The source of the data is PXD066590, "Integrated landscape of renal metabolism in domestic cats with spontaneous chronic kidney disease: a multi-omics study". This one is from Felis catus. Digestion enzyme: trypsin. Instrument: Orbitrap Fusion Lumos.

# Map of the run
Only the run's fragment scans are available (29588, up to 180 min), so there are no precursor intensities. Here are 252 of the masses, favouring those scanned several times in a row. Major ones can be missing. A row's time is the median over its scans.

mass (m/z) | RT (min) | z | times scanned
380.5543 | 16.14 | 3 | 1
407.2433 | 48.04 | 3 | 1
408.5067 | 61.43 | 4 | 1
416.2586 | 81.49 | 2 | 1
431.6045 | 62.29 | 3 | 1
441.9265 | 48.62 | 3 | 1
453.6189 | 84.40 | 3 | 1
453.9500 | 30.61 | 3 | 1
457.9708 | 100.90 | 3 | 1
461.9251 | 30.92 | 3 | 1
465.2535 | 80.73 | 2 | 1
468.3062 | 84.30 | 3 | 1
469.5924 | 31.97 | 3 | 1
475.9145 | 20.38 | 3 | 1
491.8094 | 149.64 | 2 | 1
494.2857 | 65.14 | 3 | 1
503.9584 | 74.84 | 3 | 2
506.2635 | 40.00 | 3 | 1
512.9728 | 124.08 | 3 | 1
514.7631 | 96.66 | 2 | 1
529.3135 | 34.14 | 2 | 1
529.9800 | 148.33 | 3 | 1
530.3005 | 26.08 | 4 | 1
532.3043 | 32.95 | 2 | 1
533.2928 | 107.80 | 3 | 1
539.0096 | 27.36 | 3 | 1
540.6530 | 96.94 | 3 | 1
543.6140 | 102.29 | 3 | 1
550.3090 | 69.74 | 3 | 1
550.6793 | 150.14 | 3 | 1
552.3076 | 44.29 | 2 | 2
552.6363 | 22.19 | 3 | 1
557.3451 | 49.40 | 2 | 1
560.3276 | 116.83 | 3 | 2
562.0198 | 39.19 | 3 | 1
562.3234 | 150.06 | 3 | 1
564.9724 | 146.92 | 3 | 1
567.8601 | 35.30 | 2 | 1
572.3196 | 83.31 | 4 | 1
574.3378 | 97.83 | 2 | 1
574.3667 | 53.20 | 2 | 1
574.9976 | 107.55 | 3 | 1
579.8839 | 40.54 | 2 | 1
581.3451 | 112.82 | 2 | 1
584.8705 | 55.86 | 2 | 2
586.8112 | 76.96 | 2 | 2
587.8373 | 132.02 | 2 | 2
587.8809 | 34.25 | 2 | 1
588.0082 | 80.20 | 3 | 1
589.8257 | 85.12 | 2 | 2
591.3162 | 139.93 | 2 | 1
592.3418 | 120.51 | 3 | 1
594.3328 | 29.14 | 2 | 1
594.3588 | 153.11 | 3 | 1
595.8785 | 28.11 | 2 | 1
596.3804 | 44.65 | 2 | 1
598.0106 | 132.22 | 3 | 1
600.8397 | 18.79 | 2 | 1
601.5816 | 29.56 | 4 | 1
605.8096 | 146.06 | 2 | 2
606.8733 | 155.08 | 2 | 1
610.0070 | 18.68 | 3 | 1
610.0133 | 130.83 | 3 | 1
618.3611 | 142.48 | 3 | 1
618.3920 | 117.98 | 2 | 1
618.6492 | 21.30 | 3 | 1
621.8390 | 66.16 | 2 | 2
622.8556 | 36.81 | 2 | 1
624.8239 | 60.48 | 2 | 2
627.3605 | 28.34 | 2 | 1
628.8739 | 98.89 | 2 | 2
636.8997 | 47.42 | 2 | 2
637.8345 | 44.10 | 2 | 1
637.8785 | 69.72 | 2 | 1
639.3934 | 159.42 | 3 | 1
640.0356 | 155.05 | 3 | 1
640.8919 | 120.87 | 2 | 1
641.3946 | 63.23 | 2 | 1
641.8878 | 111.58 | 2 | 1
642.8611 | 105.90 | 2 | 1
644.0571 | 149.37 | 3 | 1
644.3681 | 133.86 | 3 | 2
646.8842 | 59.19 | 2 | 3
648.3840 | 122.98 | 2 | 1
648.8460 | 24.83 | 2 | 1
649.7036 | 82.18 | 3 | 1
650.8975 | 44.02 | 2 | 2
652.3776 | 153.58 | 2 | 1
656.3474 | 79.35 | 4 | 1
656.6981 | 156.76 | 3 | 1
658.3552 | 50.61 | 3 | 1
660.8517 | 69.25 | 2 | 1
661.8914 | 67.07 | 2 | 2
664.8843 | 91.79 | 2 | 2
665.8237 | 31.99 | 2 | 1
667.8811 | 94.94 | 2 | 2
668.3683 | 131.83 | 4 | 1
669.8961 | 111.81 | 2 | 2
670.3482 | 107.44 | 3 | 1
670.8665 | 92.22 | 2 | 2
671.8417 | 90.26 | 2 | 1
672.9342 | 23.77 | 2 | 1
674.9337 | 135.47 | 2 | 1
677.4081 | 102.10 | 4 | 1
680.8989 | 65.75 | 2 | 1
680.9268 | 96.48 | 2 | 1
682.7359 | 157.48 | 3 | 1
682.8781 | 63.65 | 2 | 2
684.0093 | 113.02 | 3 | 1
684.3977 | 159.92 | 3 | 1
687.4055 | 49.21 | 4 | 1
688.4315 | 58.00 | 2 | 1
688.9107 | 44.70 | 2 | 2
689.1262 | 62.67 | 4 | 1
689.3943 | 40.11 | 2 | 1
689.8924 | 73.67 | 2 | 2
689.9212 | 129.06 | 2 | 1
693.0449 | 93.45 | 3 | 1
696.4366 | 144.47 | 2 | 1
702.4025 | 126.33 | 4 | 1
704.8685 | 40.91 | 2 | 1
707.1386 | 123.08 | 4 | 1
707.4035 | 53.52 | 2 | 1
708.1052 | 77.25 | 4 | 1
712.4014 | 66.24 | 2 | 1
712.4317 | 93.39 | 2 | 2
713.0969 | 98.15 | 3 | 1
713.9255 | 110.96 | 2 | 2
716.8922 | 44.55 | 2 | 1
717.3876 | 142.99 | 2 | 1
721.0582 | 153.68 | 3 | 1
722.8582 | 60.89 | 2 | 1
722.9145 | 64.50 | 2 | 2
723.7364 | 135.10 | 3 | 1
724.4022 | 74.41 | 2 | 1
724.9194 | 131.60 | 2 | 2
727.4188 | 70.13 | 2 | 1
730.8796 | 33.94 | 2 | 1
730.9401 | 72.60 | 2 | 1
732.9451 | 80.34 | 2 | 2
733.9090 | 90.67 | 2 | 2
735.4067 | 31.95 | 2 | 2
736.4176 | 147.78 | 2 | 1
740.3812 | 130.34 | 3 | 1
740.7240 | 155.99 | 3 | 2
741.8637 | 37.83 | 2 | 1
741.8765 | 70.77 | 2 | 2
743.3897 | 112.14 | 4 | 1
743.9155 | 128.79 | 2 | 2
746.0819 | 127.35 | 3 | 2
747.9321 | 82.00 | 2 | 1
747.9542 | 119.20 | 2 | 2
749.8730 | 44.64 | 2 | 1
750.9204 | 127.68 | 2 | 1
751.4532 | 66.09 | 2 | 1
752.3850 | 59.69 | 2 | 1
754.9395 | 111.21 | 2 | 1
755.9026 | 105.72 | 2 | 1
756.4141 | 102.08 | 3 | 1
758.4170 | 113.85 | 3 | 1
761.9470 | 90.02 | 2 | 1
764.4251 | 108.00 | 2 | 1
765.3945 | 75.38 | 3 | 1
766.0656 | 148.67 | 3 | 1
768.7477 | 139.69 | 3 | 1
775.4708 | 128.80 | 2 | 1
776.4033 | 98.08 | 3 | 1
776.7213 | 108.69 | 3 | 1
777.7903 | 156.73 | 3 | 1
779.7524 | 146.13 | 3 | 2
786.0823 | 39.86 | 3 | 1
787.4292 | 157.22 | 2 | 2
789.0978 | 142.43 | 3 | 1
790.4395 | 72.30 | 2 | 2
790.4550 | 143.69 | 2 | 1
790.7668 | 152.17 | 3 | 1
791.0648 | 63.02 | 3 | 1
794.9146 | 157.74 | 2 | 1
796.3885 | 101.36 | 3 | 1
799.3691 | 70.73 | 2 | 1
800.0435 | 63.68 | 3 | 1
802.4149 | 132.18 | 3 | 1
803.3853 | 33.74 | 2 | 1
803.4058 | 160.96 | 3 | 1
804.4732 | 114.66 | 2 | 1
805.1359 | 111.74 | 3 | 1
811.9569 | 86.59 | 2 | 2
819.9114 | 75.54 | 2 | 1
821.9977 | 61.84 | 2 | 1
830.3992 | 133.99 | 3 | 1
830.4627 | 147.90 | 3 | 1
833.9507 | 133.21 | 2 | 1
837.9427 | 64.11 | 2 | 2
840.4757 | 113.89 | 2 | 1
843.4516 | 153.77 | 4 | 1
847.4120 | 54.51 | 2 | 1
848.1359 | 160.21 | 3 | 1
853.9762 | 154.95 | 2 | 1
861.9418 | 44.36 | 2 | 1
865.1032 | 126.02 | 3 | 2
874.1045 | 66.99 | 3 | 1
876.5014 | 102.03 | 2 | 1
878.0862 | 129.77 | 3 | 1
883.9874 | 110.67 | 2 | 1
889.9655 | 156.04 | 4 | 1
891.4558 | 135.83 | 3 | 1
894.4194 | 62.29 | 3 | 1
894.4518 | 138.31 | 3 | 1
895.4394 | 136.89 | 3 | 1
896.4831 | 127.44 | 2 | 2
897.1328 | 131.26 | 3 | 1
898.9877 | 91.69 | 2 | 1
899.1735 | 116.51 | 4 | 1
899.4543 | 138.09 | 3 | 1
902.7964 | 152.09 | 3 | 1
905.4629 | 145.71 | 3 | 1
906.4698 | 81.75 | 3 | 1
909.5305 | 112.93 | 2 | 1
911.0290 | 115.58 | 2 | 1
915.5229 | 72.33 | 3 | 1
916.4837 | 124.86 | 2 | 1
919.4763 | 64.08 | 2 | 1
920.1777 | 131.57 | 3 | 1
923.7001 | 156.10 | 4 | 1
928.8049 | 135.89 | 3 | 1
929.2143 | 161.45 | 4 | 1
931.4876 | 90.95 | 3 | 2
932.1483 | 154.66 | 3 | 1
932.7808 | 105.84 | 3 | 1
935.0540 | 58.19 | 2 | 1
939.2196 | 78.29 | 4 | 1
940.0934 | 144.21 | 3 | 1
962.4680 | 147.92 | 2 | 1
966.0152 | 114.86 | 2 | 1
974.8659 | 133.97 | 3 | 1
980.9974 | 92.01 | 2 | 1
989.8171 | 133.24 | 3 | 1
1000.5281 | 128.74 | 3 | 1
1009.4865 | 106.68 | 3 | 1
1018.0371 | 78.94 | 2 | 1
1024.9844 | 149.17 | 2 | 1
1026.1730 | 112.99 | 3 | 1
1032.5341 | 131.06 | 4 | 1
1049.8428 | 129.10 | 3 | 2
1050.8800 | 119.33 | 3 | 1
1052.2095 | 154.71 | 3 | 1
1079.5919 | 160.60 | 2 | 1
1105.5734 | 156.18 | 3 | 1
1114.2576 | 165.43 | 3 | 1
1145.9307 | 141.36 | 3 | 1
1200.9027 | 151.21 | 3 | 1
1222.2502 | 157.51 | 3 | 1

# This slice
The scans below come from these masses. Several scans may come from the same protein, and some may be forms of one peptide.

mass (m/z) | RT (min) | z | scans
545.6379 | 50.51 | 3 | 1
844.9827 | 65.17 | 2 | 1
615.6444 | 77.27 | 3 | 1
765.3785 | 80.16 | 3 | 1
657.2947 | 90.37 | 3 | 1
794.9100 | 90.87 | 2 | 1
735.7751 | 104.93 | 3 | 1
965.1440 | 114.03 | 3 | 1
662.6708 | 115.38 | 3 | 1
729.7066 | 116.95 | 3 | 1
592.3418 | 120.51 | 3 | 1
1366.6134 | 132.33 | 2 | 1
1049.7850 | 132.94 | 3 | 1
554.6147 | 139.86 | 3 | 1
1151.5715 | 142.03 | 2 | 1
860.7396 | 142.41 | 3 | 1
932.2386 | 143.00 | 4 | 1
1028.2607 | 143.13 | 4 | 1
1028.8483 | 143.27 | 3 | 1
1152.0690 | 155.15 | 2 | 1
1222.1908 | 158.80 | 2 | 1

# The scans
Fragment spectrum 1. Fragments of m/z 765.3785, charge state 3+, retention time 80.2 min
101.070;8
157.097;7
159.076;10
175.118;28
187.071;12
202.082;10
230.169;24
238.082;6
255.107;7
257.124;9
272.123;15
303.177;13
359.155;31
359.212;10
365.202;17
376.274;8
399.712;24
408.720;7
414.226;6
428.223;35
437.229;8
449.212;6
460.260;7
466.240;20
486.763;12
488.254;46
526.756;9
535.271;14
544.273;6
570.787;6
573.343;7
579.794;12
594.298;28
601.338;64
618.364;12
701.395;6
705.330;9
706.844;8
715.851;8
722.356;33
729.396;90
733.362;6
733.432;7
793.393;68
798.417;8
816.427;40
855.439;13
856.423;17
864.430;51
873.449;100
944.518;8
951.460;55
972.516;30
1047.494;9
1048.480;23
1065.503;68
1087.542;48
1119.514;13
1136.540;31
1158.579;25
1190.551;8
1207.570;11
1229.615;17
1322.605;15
Best match: (tmt)-EELQSGVDAANSAAQQYQR - firm
Source protein: IQ motif containing GTPase activating protein 1 (IQGAP1, A0ABI7Y4J9)
Peak labels:
101.070 → immonium Q
157.097 → int(GV)
159.076 → int(SA)
175.118 → y1
187.071 → int(DA)
202.082 → int(NS)
230.169 → whole tag
257.124 → int(QQ)
272.123 → int(GVD)
303.177 → y2
359.155 → int(SGVD)
359.212 → b1
449.212 → y3-NH3
460.260 → a2
466.240 → y3
488.254 → b2
573.343 → a3
594.298 → y4
601.338 → b3
705.330 → y5-NH3
722.356 → y5
729.396 → b4
793.393 → y6
798.417 → b5-H2O
816.427 → b5
855.439 → b6-H2O
856.423 → b6-NH3
864.430 → y7
873.449 → b6
944.518 → a7
951.460 → y8
972.516 → b7
1047.494 → y9-H2O
1048.480 → y9-NH3
1065.503 → y9
1087.542 → b8
1119.514 → y10-NH3
1136.540 → y10
1158.579 → b9
1190.551 → y11-NH3
1207.570 → y11
1229.615 → b10
1322.605 → y12

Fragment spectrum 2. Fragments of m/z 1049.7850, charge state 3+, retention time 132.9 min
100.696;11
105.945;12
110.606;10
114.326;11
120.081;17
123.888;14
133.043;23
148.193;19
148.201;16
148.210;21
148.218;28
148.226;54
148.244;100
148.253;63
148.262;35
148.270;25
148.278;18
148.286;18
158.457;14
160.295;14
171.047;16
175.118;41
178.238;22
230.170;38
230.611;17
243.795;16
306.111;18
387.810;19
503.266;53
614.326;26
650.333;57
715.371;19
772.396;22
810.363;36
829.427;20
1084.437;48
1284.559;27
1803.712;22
Best match: (tmt)-DSAFC(cam)C(cam)NLSPGDDQTNC(cam)FNTYYLR - good
Source protein: Extracellular matrix protein 1 (ECM1, A0ABI7ZTE5)
Peak labels:
120.081 → immonium F
133.043 → immonium C(cam)
175.118 → y1
230.170 → whole tag
503.266 → b3
614.326 → y4
650.333 → b4
715.371 → y5
810.363 → b5
829.427 → y6
1084.437 → b7
1284.559 → b9

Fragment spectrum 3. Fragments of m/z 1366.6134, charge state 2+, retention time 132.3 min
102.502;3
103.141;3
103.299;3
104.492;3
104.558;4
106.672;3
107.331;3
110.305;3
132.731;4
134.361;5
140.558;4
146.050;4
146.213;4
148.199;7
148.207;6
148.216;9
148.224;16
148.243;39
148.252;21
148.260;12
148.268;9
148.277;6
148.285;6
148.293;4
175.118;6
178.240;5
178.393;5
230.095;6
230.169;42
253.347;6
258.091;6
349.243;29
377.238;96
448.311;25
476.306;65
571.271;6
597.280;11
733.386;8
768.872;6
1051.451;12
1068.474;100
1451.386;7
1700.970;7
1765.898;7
Best match: (tmt)-FVPC(cam)SSYIDSYDPSTGEVYC(cam)R isolated at M+1 - good
Source protein: Aldehyde dehydrogenase domain-containing protein (ALDH8A1, A0ABI7X8L8)
Peak labels:
175.118 → y1
230.095 → int(PC(cam)-CO)
230.169 → whole tag
258.091 → int(PC(cam))
349.243 → a1
377.238 → b1
448.311 → a2
476.306 → b2
571.271 → int(PSTGEV)
597.280 → y4
733.386 → b4
1051.451 → y9-NH3
1068.474 → y9

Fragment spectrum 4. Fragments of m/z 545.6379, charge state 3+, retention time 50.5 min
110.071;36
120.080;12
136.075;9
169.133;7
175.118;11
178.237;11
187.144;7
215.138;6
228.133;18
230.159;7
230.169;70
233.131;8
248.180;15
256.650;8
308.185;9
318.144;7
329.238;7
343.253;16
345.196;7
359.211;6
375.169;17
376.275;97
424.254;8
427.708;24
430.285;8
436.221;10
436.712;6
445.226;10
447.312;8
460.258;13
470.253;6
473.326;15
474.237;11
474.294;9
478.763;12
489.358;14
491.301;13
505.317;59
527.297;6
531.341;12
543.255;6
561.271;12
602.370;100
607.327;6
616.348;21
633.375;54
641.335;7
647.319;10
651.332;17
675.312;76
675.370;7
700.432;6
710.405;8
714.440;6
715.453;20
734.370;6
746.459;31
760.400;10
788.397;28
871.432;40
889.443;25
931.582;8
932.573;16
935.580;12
Best match: (tmt)-EDSNLTLQEK(tmt) - firm
Source protein: IQ motif containing GTPase activating protein 1 (IQGAP1, A0ABI7Y4J9)
Peak labels:
187.144 → int(LT-CO)
215.138 → int(LT)
228.133 → int(NL)
230.169 → whole tag
308.185 → y3-H2O 2+
359.211 → b1
376.275 → y1
424.254 → y5 2+
474.237 → b2
505.317 → y2
543.255 → b3-H2O
561.271 → b3
616.348 → y3-NH3
633.375 → y3
647.319 → a4
675.312 → b4
746.459 → y4
760.400 → a5
788.397 → b5
871.432 → b6-H2O
889.443 → b6

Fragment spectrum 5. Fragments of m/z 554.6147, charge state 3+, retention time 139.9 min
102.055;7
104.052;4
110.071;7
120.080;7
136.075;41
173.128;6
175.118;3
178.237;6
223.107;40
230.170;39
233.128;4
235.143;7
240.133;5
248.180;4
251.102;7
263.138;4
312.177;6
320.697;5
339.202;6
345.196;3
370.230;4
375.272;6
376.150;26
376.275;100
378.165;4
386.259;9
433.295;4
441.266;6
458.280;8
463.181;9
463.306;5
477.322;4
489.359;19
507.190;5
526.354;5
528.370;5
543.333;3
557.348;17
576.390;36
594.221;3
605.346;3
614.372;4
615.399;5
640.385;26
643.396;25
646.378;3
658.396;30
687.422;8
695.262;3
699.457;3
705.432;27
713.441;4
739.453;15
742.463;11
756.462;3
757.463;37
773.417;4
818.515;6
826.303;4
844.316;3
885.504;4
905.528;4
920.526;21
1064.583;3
Best match: SYSPYDMLESIK(tmt) - firm
Source protein: Annexin (ANXA2, A0ABI8A2I2)
Peak labels:
102.055 → immonium E
104.052 → immonium M
136.075 → immonium Y
223.107 → a2
230.170 → whole tag
251.102 → b2
376.150 → int(PYD)
376.275 → y1
463.181 → int(SPYD)
489.359 → y2
507.190 → int(PYDM)
576.390 → y3
687.422 → y4-H2O
695.262 → b6-H2O
705.432 → y4
818.515 → y5
826.303 → b7-H2O
844.316 → b7
1064.583 → y7

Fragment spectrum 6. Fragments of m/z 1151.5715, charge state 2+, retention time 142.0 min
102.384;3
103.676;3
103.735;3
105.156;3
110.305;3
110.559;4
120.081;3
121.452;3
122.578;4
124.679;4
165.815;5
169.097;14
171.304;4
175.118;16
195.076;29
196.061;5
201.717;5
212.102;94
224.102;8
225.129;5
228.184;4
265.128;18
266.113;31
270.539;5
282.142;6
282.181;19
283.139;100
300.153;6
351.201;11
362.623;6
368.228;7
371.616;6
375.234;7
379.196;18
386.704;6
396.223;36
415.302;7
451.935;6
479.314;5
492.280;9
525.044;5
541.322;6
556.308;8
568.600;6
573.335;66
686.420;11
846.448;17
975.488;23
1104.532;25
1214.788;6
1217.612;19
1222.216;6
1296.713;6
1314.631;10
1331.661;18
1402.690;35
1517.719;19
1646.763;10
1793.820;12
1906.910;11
Best match: NPAIIFEDANLEEC(cam)IPTTVR - firm
Source protein: Aldehyde dehydrogenase domain-containing protein (ALDH8A1, A0ABI7X8L8)
Peak labels:
120.081 → immonium F
169.097 → int(PA)
175.118 → y1
195.076 → b2-NH3
212.102 → b2
265.128 → b3-H2O
266.113 → b3-NH3
282.142 → int(PTT-H2O)
282.181 → int(PAI)
283.139 → b3
300.153 → int(PTT)
368.228 → a4
375.234 → y3
379.196 → b4-NH3
396.223 → b4
492.280 → b5-NH3
556.308 → y5-NH3
573.335 → y5
686.420 → y6
846.448 → y7
975.488 → y8
1104.532 → y9
1217.612 → y10
1314.631 → y11-NH3
1331.661 → y11
1402.690 → y12
1517.719 → y13
1646.763 → y14
1793.820 → y15
1906.910 → y16

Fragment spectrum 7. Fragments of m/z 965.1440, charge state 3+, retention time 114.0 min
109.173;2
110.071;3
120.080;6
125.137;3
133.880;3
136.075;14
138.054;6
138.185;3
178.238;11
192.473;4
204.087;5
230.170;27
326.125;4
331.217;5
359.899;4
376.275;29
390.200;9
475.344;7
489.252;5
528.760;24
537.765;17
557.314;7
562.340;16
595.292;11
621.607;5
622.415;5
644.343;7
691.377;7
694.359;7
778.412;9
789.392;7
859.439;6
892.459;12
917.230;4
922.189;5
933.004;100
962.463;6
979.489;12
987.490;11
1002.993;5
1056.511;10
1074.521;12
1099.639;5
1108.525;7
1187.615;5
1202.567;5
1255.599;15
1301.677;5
Best match: (tmt)-TPESTGGQSLSTYVFESNSEGEK(tmt) isolated at M+1 - firm
Source protein: Adaptor protein, phosphotyrosine interacting with PH domain and leucine zipper 2 (APPL2, A0ABI7ZSX2)
Peak labels:
120.080 → immonium F
136.075 → immonium Y
230.170 → whole tag
331.217 → b1
376.275 → y1
557.314 → b3
562.340 → y3
644.343 → b4
691.377 → y4
778.412 → y5
859.439 → b7
892.459 → y6
962.463 → y7-NH3
979.489 → y7
987.490 → b8
1056.511 → b9-H2O
1074.521 → b9
1108.525 → y8
1187.615 → b10
1255.599 → y9

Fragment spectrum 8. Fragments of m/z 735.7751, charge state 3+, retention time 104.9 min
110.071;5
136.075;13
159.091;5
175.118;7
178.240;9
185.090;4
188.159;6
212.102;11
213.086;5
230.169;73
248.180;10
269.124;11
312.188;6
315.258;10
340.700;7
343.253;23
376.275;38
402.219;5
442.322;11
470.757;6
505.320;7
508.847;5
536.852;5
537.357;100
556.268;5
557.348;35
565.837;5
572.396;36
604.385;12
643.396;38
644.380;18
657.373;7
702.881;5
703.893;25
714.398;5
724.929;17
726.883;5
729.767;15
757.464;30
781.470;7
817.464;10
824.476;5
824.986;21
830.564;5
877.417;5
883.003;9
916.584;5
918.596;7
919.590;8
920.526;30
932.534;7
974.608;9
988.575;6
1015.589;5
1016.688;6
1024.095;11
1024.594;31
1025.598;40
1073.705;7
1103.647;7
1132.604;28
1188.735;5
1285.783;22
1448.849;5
Best match: no confident match

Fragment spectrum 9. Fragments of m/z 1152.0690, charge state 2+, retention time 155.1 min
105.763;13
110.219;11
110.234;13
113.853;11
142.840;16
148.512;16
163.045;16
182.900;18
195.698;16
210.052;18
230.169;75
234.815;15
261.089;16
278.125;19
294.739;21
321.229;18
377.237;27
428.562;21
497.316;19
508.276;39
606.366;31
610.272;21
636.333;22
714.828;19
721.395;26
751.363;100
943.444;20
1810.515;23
Best match: (tmt)-FMQDPMEIFVDDETK(tmt) - good
Source protein: RNA helicase (DDX39B, A0ABI7Z9L1)
Peak labels:
230.169 → whole tag
377.237 → b1
508.276 → b2
606.366 → y3
636.333 → b3
721.395 → y4
751.363 → b4

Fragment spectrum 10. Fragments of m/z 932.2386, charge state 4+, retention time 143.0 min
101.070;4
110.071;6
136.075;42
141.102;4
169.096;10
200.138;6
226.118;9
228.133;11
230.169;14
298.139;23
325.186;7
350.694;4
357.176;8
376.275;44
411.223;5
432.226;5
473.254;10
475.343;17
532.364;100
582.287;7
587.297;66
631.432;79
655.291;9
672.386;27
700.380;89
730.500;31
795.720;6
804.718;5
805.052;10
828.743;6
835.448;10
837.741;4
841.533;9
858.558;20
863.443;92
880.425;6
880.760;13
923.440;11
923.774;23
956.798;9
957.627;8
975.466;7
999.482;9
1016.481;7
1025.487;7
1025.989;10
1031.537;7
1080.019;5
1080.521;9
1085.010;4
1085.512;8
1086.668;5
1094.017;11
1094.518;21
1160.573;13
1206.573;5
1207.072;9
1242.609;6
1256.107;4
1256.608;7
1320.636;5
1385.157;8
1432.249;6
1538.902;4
Best match: (tmt)-GGENIYPAELEDFFHTHPQVQEVQVVGVK(tmt) isolated at M+1 - good
Source protein: Medium-chain acyl-CoA ligase ACSF2, mitochondrial (ACSF2, A0ABI8ACU1)
Peak labels:
101.070 → immonium Q
110.071 → immonium H
136.075 → immonium Y
141.102 → int(PA-CO)
169.096 → int(PA)
200.138 → int(NI-CO)
226.118 → int(PQ)
228.133 → int(NI)
230.169 → whole tag
298.139 → int(PAE)
325.186 → int(PQV)
357.176 → int(ENI)
376.275 → y1
411.223 → int(PAEL)
473.254 → b3
475.343 → y2
532.364 → y3
582.287 → int(PQVQE)
587.297 → b4
631.432 → y4
655.291 → int(PAELED)
672.386 → a5
700.380 → b5
730.500 → y5
804.718 → b19 3+
805.052 → b19 3+ iso1
835.448 → a6
837.741 → b20 3+
841.533 → y6-NH3
858.558 → y6
863.443 → b6
880.425 → b21 3+
880.760 → b21 3+ iso1
923.440 → b22 3+
923.774 → b22 3+ iso1
957.627 → y7
1016.481 → b16-H2O 2+
1025.487 → b16 2+
1025.989 → b16 2+ iso1
1031.537 → b8
1085.010 → b17-H2O 2+
1085.512 → b17-NH3 2+
1086.668 → y8
1094.017 → b17 2+
1094.518 → b17 2+ iso1
1160.573 → b9
1206.573 → b19 2+
1207.072 → b19 2+ iso1
1256.107 → b20 2+
1256.608 → b20 2+ iso1
1538.902 → y12

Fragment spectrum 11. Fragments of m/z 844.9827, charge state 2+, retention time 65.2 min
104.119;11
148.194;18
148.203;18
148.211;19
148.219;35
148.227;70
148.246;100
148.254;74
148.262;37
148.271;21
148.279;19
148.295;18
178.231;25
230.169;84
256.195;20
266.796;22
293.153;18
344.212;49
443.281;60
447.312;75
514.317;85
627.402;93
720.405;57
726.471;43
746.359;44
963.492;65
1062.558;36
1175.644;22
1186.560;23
Best match: (tmt)-NVALVAGDTGDAK(tmt) - firm
Source protein: Extracellular matrix protein 1 (ECM1, A0ABI7ZTE5)
Peak labels:
230.169 → whole tag
344.212 → b1
443.281 → b2
447.312 → y2
514.317 → b3
627.402 → b4
720.405 → y5
726.471 → b5
963.492 → y8
1062.558 → y9
1175.644 → y10

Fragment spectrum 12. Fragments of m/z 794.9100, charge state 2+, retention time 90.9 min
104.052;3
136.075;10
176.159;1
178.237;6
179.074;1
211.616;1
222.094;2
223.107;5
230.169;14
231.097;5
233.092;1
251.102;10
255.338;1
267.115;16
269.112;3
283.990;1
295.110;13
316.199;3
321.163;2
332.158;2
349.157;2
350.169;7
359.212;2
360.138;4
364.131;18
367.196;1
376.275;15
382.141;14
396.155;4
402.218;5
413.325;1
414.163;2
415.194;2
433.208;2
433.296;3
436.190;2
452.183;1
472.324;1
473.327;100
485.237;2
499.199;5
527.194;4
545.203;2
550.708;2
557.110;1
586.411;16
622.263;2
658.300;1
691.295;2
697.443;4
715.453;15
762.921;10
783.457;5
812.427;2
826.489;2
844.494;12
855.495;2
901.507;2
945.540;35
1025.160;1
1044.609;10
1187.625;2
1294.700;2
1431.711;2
Best match: MYSYVTEELPK(tmt) - firm
Source protein: S-formylglutathione hydrolase (ESD, A0ABI7ZFB1)
Peak labels:
104.052 → immonium M
136.075 → immonium Y
223.107 → int(YS-CO)
230.169 → whole tag
231.097 → int(TE)
233.092 → int(YS-H2O)
251.102 → int(YS)
267.115 → a2
295.110 → b2
332.158 → int(SYV-H2O)
350.169 → int(SYV)
360.138 → int(TEE)
364.131 → b3-H2O
376.275 → y1
382.141 → b3
396.155 → int(YSY-H2O)
414.163 → int(YSY)
473.327 → y2
527.194 → b4-H2O
545.203 → b4
586.411 → y3
697.443 → y4-H2O
715.453 → y4
826.489 → y5-H2O
844.494 → y5
945.540 → y6
1044.609 → y7
1294.700 → y9

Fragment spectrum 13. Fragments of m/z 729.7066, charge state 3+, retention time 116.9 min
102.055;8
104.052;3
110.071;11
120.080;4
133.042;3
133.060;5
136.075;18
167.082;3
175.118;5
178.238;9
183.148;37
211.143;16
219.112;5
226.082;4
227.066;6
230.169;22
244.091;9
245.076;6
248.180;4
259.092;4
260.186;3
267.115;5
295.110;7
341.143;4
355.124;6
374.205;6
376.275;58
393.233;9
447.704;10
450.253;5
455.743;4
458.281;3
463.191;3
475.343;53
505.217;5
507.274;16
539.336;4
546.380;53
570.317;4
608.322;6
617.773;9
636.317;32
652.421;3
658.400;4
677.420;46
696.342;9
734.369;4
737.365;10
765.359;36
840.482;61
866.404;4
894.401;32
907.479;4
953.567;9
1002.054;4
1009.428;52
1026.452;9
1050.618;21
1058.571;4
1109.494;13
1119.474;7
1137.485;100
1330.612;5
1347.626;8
Best match: (tmt)-YGGEEEDQPIYMAVK(tmt) - firm
Source protein: Cytochrome b5 heme-binding domain-containing protein (NENF, A0ABI7W6X1)
Peak labels:
102.055 → immonium E
104.052 → immonium M
136.075 → immonium Y
183.148 → int(PI-CO)
211.143 → int(PI)
227.066 → int(ED-H2O)
230.169 → whole tag
244.091 → int(DQ)
245.076 → int(ED)
259.092 → int(EE)
267.115 → int(YM-CO)
295.110 → int(YM)
341.143 → int(DQP)
374.205 → int(PIY)
376.275 → y1
393.233 → b1
450.253 → b2
475.343 → y2
507.274 → b3
546.380 → y3
608.322 → a4
636.317 → b4
677.420 → y4
737.365 → a5
765.359 → b5
840.482 → y5
866.404 → a6
894.401 → b6
953.567 → y6
1009.428 → b7
1050.618 → y7
1109.494 → a8
1119.474 → b8-H2O
1137.485 → b8
1347.626 → b10

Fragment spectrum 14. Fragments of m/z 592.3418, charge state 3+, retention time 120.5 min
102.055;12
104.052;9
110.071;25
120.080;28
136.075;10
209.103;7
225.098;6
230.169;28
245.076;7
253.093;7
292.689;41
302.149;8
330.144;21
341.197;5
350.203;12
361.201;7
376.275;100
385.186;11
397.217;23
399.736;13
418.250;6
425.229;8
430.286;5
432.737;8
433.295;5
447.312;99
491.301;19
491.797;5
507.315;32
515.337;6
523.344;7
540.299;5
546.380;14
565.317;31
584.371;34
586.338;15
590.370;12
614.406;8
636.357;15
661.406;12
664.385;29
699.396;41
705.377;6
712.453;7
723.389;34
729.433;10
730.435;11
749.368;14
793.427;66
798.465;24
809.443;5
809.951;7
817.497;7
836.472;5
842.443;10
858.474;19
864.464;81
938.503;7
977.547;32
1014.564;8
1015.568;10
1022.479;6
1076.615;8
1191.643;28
Best match: (tmt)-STFVEALVDHAK(tmt) - firm
Source protein: Prosaposin (PSAP, A0ABI7YHN0)
Peak labels:
102.055 → immonium E
110.071 → immonium H
120.080 → immonium F
209.103 → int(HA)
225.098 → int(DH-CO)
230.169 → whole tag
253.093 → int(DH)
292.689 → y3 2+
341.197 → y4-H2O 2+
350.203 → y4 2+
376.275 → y1
399.736 → y5 2+
418.250 → b2
430.286 → y2-NH3
447.312 → y2
491.797 → y7 2+
565.317 → b3
584.371 → y3
586.338 → prec-H2O 3+
664.385 → b4
699.396 → y4
793.427 → b5
798.465 → y5
836.472 → a6
864.464 → b6
977.547 → b7
1076.615 → b8
1191.643 → b9

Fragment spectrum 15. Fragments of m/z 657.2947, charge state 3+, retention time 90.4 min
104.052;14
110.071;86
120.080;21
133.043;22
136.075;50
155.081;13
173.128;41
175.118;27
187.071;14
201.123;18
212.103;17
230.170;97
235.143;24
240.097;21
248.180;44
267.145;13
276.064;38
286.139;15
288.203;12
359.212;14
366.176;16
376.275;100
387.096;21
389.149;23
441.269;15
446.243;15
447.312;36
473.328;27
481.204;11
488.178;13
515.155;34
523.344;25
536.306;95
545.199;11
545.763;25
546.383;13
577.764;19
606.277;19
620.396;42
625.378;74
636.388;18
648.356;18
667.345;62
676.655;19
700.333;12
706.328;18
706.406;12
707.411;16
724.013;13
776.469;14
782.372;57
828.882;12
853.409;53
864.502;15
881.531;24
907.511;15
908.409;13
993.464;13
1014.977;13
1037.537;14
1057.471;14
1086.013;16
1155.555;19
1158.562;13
Best match: EQC(cam)DLLGPGM(ox)ADMC(cam)K(tmt) - fair; alternatively EQC(cam)DLLGP(ox)GMADMC(cam)K(tmt) - speculative
Same sequence; the site is what is uncertain.
Source protein: Prosaposin (PSAP, A0ABI7YHN0)
Peak labels, assuming the first:
104.052 → immonium M
133.043 → immonium C(cam)
212.103 → int(GPG)
230.170 → whole tag
240.097 → b2-H2O
376.275 → y1
389.149 → int(C(cam)DL)
488.178 → int(PGM(ox)AD)
515.155 → b4-H2O
536.306 → y2
545.763 → y8-CH4SO 2+
577.764 → y8 2+
606.277 → y9 2+
667.345 → y3
782.372 → y4
853.409 → y5
993.464 → y7-CH4SO
1057.471 → y7

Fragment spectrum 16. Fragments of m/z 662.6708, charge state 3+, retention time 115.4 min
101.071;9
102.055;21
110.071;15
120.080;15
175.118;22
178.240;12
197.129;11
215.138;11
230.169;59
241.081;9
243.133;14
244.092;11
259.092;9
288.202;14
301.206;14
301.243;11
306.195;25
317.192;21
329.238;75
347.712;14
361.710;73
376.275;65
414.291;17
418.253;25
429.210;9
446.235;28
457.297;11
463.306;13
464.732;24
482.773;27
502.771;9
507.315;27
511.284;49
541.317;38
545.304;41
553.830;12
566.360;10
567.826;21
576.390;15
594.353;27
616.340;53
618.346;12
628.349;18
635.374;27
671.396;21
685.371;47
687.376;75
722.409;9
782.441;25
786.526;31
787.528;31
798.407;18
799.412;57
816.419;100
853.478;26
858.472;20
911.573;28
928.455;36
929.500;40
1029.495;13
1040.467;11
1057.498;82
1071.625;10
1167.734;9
Best match: (tmt)-VPDSGNEEIEAAVEAAR - firm
Source protein: Aldehyde dehydrogenase domain-containing protein (ALDH8A1, A0ABI7X8L8)
Peak labels:
102.055 → immonium E
175.118 → y1
215.138 → int(EI-CO)
230.169 → whole tag
241.081 → int(EE-H2O)
243.133 → int(EI)
244.092 → int(NE)
259.092 → int(EE)
301.243 → a1
317.192 → y3
329.238 → b1
429.210 → y4-NH3
446.235 → y4
541.317 → b3
545.304 → y5
616.340 → y6
628.349 → b4
685.371 → b5
687.376 → y7
798.407 → y8-H2O
799.412 → b6
816.419 → y8
928.455 → b7
929.500 → y9
1040.467 → b8-NH3
1057.498 → b8
Apparently also in the isolation window: (tmt)-LNHQLEGLAFQMK(tmt) (3+), giving y1 376.275, b2 457.297, y2 507.315, b3 594.353, y3 635.374, b4 722.409, y4 782.441, y5 853.478

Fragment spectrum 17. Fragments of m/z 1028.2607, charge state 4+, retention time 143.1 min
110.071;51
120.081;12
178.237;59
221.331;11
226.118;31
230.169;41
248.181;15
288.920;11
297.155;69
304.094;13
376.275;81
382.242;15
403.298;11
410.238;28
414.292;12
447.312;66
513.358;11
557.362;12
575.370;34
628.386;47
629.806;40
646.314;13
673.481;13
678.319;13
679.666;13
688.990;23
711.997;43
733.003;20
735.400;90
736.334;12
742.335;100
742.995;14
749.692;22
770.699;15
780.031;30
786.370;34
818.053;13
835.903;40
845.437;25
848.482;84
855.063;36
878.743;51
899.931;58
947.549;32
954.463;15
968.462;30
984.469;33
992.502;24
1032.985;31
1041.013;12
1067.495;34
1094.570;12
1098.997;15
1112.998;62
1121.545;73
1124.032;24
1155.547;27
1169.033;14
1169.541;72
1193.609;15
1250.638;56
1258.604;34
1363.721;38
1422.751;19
Best match: (tmt)-AIVDC(cam)GFEHPSEVQHEC(cam)IPQAILGMDVLC(cam)QAK(tmt) - firm
Source protein: RNA helicase (DDX39B, A0ABI7Z9L1)
Peak labels:
110.071 → immonium H
120.081 → immonium F
226.118 → int(PQ)
230.169 → whole tag
297.155 → int(PQA)
304.094 → int(GMD)
376.275 → y1
410.238 → int(IPQA)
414.292 → b2
447.312 → y2
513.358 → b3
557.362 → y3-H2O
575.370 → y3
628.386 → b4
629.806 → b9 2+
678.319 → int(PSEVQH)
688.990 → b16 3+
735.400 → y4
742.335 → b17 3+
780.031 → b18 3+
786.370 → b12 2+
835.903 → b13 2+
845.437 → b6
848.482 → y5
855.063 → b20 3+
878.743 → b21 3+
899.931 → b14 2+
947.549 → y6
968.462 → b15 2+
992.502 → b7
1032.985 → b16 2+
1112.998 → b17 2+
1121.545 → b8
1169.541 → b18 2+
1193.609 → y8
1250.638 → y9
1258.604 → b9
1363.721 → y10

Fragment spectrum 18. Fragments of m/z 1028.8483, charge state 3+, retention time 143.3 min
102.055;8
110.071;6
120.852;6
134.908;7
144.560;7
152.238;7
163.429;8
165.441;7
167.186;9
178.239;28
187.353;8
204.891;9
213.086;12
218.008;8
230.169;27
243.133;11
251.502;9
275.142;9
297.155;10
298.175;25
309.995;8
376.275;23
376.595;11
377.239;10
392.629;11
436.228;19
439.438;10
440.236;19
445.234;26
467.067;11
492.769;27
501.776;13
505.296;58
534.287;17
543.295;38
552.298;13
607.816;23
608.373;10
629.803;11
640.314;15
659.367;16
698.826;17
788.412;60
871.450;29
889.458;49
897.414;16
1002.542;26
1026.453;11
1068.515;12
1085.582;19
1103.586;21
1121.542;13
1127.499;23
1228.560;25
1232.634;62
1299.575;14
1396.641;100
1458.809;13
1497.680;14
Best match: (tmt)-FQPGETLTEILETPATTEQEAEHQR - firm
Source protein: IQ motif containing GTPase activating protein 1 (IQGAP1, A0ABI7Y4J9)
Peak labels:
102.055 → immonium E
110.071 → immonium H
230.169 → whole tag
243.133 → int(EI)
377.239 → b1
440.236 → y3
505.296 → b2
640.314 → y5
659.367 → b4
698.826 → y12 2+
788.412 → b5
871.450 → b6-H2O
889.458 → b6
897.414 → y7
1002.542 → b7
1026.453 → y8
1085.582 → b8-H2O
1103.586 → b8
1127.499 → y9
1228.560 → y10
1232.634 → b9
1299.575 → y11
1396.641 → y12
1458.809 → b11
1497.680 → y13

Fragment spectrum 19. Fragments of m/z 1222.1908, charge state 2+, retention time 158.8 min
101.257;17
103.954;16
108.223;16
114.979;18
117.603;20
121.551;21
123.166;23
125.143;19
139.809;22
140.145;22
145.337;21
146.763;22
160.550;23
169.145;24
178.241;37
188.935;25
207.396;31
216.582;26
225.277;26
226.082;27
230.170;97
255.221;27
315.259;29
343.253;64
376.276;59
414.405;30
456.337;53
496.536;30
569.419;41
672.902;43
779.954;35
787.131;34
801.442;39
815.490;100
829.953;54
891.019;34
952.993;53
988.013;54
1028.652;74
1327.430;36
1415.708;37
Best match: (tmt)-ILLMDLNEEDPTVLELK(tmt) - good
Source protein: Paraoxonase (PON1, A0ABI7WBS0)
Peak labels:
230.170 → whole tag
315.259 → a1
343.253 → b1
376.276 → y1
456.337 → b2
569.419 → b3
815.490 → b5
1028.652 → y7
1415.708 → b10

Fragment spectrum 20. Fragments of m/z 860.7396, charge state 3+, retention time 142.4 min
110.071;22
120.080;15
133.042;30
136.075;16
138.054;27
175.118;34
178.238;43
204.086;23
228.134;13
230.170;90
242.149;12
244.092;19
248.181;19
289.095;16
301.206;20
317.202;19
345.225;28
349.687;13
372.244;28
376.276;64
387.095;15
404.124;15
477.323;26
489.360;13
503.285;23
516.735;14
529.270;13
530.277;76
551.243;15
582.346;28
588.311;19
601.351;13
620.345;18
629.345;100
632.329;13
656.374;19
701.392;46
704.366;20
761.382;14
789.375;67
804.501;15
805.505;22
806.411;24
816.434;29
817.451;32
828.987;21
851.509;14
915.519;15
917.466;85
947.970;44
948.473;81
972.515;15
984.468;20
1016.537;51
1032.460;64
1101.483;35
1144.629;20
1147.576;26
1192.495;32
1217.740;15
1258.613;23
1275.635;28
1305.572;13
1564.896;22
Best match: (tmt)-AGGDVC(cam)QDC(cam)IQMVTDIQN(deam)AVR - good; alternatively (tmt)-AGGDVC(cam)QDC(cam)IQMVTDIQ(deam)NAVR - speculative
Same sequence; the site is what is uncertain.
Source protein: Prosaposin (PSAP, A0ABI7YHN0)
Peak labels, assuming the first:
133.042 → immonium C(cam)
175.118 → y1
230.170 → whole tag
301.206 → b1
345.225 → y3
404.124 → int(C(cam)QD)
530.277 → b4
588.311 → y5
601.351 → a5
629.345 → b5
701.392 → y6
761.382 → a6
789.375 → b6
917.466 → y8
1016.537 → y9
1032.460 → b8
1147.576 → y10
1192.495 → b9
1258.613 → y11-NH3
1275.635 → y11
1305.572 → b10

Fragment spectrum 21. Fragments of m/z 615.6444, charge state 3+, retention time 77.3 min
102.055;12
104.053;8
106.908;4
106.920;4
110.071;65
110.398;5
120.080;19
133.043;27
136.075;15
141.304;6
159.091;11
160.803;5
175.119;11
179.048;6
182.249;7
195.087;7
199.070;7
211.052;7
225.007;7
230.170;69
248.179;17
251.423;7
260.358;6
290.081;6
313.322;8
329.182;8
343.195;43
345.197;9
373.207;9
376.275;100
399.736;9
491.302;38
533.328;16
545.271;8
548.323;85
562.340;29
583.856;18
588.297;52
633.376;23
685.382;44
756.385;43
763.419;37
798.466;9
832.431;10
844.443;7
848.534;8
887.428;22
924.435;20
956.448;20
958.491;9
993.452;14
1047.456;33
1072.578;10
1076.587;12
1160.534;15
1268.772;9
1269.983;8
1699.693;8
Best match: (tmt)-DGWPAMC(cam)IHGDK(tmt) - firm
Source protein: RNA helicase (DDX17, A0ABI7YED6)
Peak labels:
104.053 → immonium M
110.071 → immonium H
133.043 → immonium C(cam)
159.091 → immonium W
195.087 → int(HG)
230.170 → whole tag
343.195 → y4 2+
345.197 → b1
376.275 → y1
399.736 → y5 2+
491.302 → y2
545.271 → y7 2+
548.323 → y3
588.297 → b3
685.382 → y4
756.385 → b5
798.466 → y5
887.428 → b6
958.491 → y6
1047.456 → b7
1160.534 → b8

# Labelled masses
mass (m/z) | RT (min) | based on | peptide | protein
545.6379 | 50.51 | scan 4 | (tmt)-EDSNLTLQEK(tmt) | IQGAP1
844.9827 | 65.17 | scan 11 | (tmt)-NVALVAGDTGDAK(tmt) | ECM1
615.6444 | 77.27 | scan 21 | (tmt)-DGWPAMC(cam)IHGDK(tmt) | DDX17
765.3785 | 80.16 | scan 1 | (tmt)-EELQSGVDAANSAAQQYQR | IQGAP1
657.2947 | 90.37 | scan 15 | EQC(cam)DLLGPGM(ox)ADMC(cam)K(tmt) (site uncertain) | PSAP
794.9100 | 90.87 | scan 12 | MYSYVTEELPK(tmt) | ESD
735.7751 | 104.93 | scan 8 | not assigned | -
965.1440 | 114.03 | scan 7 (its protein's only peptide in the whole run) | (tmt)-TPESTGGQSLSTYVFESNSEGEK(tmt) isolated at M+1 | APPL2 (rests on one peptide)
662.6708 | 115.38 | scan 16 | (tmt)-VPDSGNEEIEAAVEAAR | ALDH8A1
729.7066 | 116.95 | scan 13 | (tmt)-YGGEEEDQPIYMAVK(tmt) | NENF
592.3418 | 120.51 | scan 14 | (tmt)-STFVEALVDHAK(tmt) | PSAP
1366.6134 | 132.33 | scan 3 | (tmt)-FVPC(cam)SSYIDSYDPSTGEVYC(cam)R isolated at M+1 | ALDH8A1
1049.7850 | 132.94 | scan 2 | (tmt)-DSAFC(cam)C(cam)NLSPGDDQTNC(cam)FNTYYLR | ECM1
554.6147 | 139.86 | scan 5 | SYSPYDMLESIK(tmt) | ANXA2
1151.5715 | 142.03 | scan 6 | NPAIIFEDANLEEC(cam)IPTTVR | ALDH8A1
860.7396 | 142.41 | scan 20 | (tmt)-AGGDVC(cam)QDC(cam)IQMVTDIQN(deam)AVR (site uncertain) | PSAP
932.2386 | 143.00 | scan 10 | (tmt)-GGENIYPAELEDFFHTHPQVQEVQVVGVK(tmt) isolated at M+1 | ACSF2
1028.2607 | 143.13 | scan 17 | (tmt)-AIVDC(cam)GFEHPSEVQHEC(cam)IPQAILGMDVLC(cam)QAK(tmt) | DDX39B
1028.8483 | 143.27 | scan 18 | (tmt)-FQPGETLTEILETPATTEQEAEHQR | IQGAP1
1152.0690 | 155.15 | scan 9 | (tmt)-FMQDPMEIFVDDETK(tmt) | DDX39B
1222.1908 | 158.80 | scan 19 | (tmt)-ILLMDLNEEDPTVLELK(tmt) | PON1

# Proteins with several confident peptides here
- Scans 1, 4 and 18: 3 peptides of IQ motif containing GTPase activating protein 1 (IQGAP1, A0ABI7Y4J9). These scans cover residues 369-387, 1398-1422 and 1446-1455 of its 1657 residues.
- Scans 2 and 11: 2 peptides of Extracellular matrix protein 1 (ECM1, A0ABI7ZTE5). These scans cover residues 470-506 of its 528 residues.
- Scans 3, 6 and 16: 3 peptides of Aldehyde dehydrogenase domain-containing protein (ALDH8A1, A0ABI7X8L8). These scans cover residues 49-86 and 289-308 of its 518 residues.
- Scans 9 and 17: 2 peptides of RNA helicase (DDX39B, A0ABI7Z9L1). These scans cover residues 66-97 and 249-263 of its 435 residues.
- Scans 14, 15 and 20: 3 peptides of Prosaposin (PSAP, A0ABI7YHN0). These scans cover residues 240-260 and 263-289 of its 571 residues.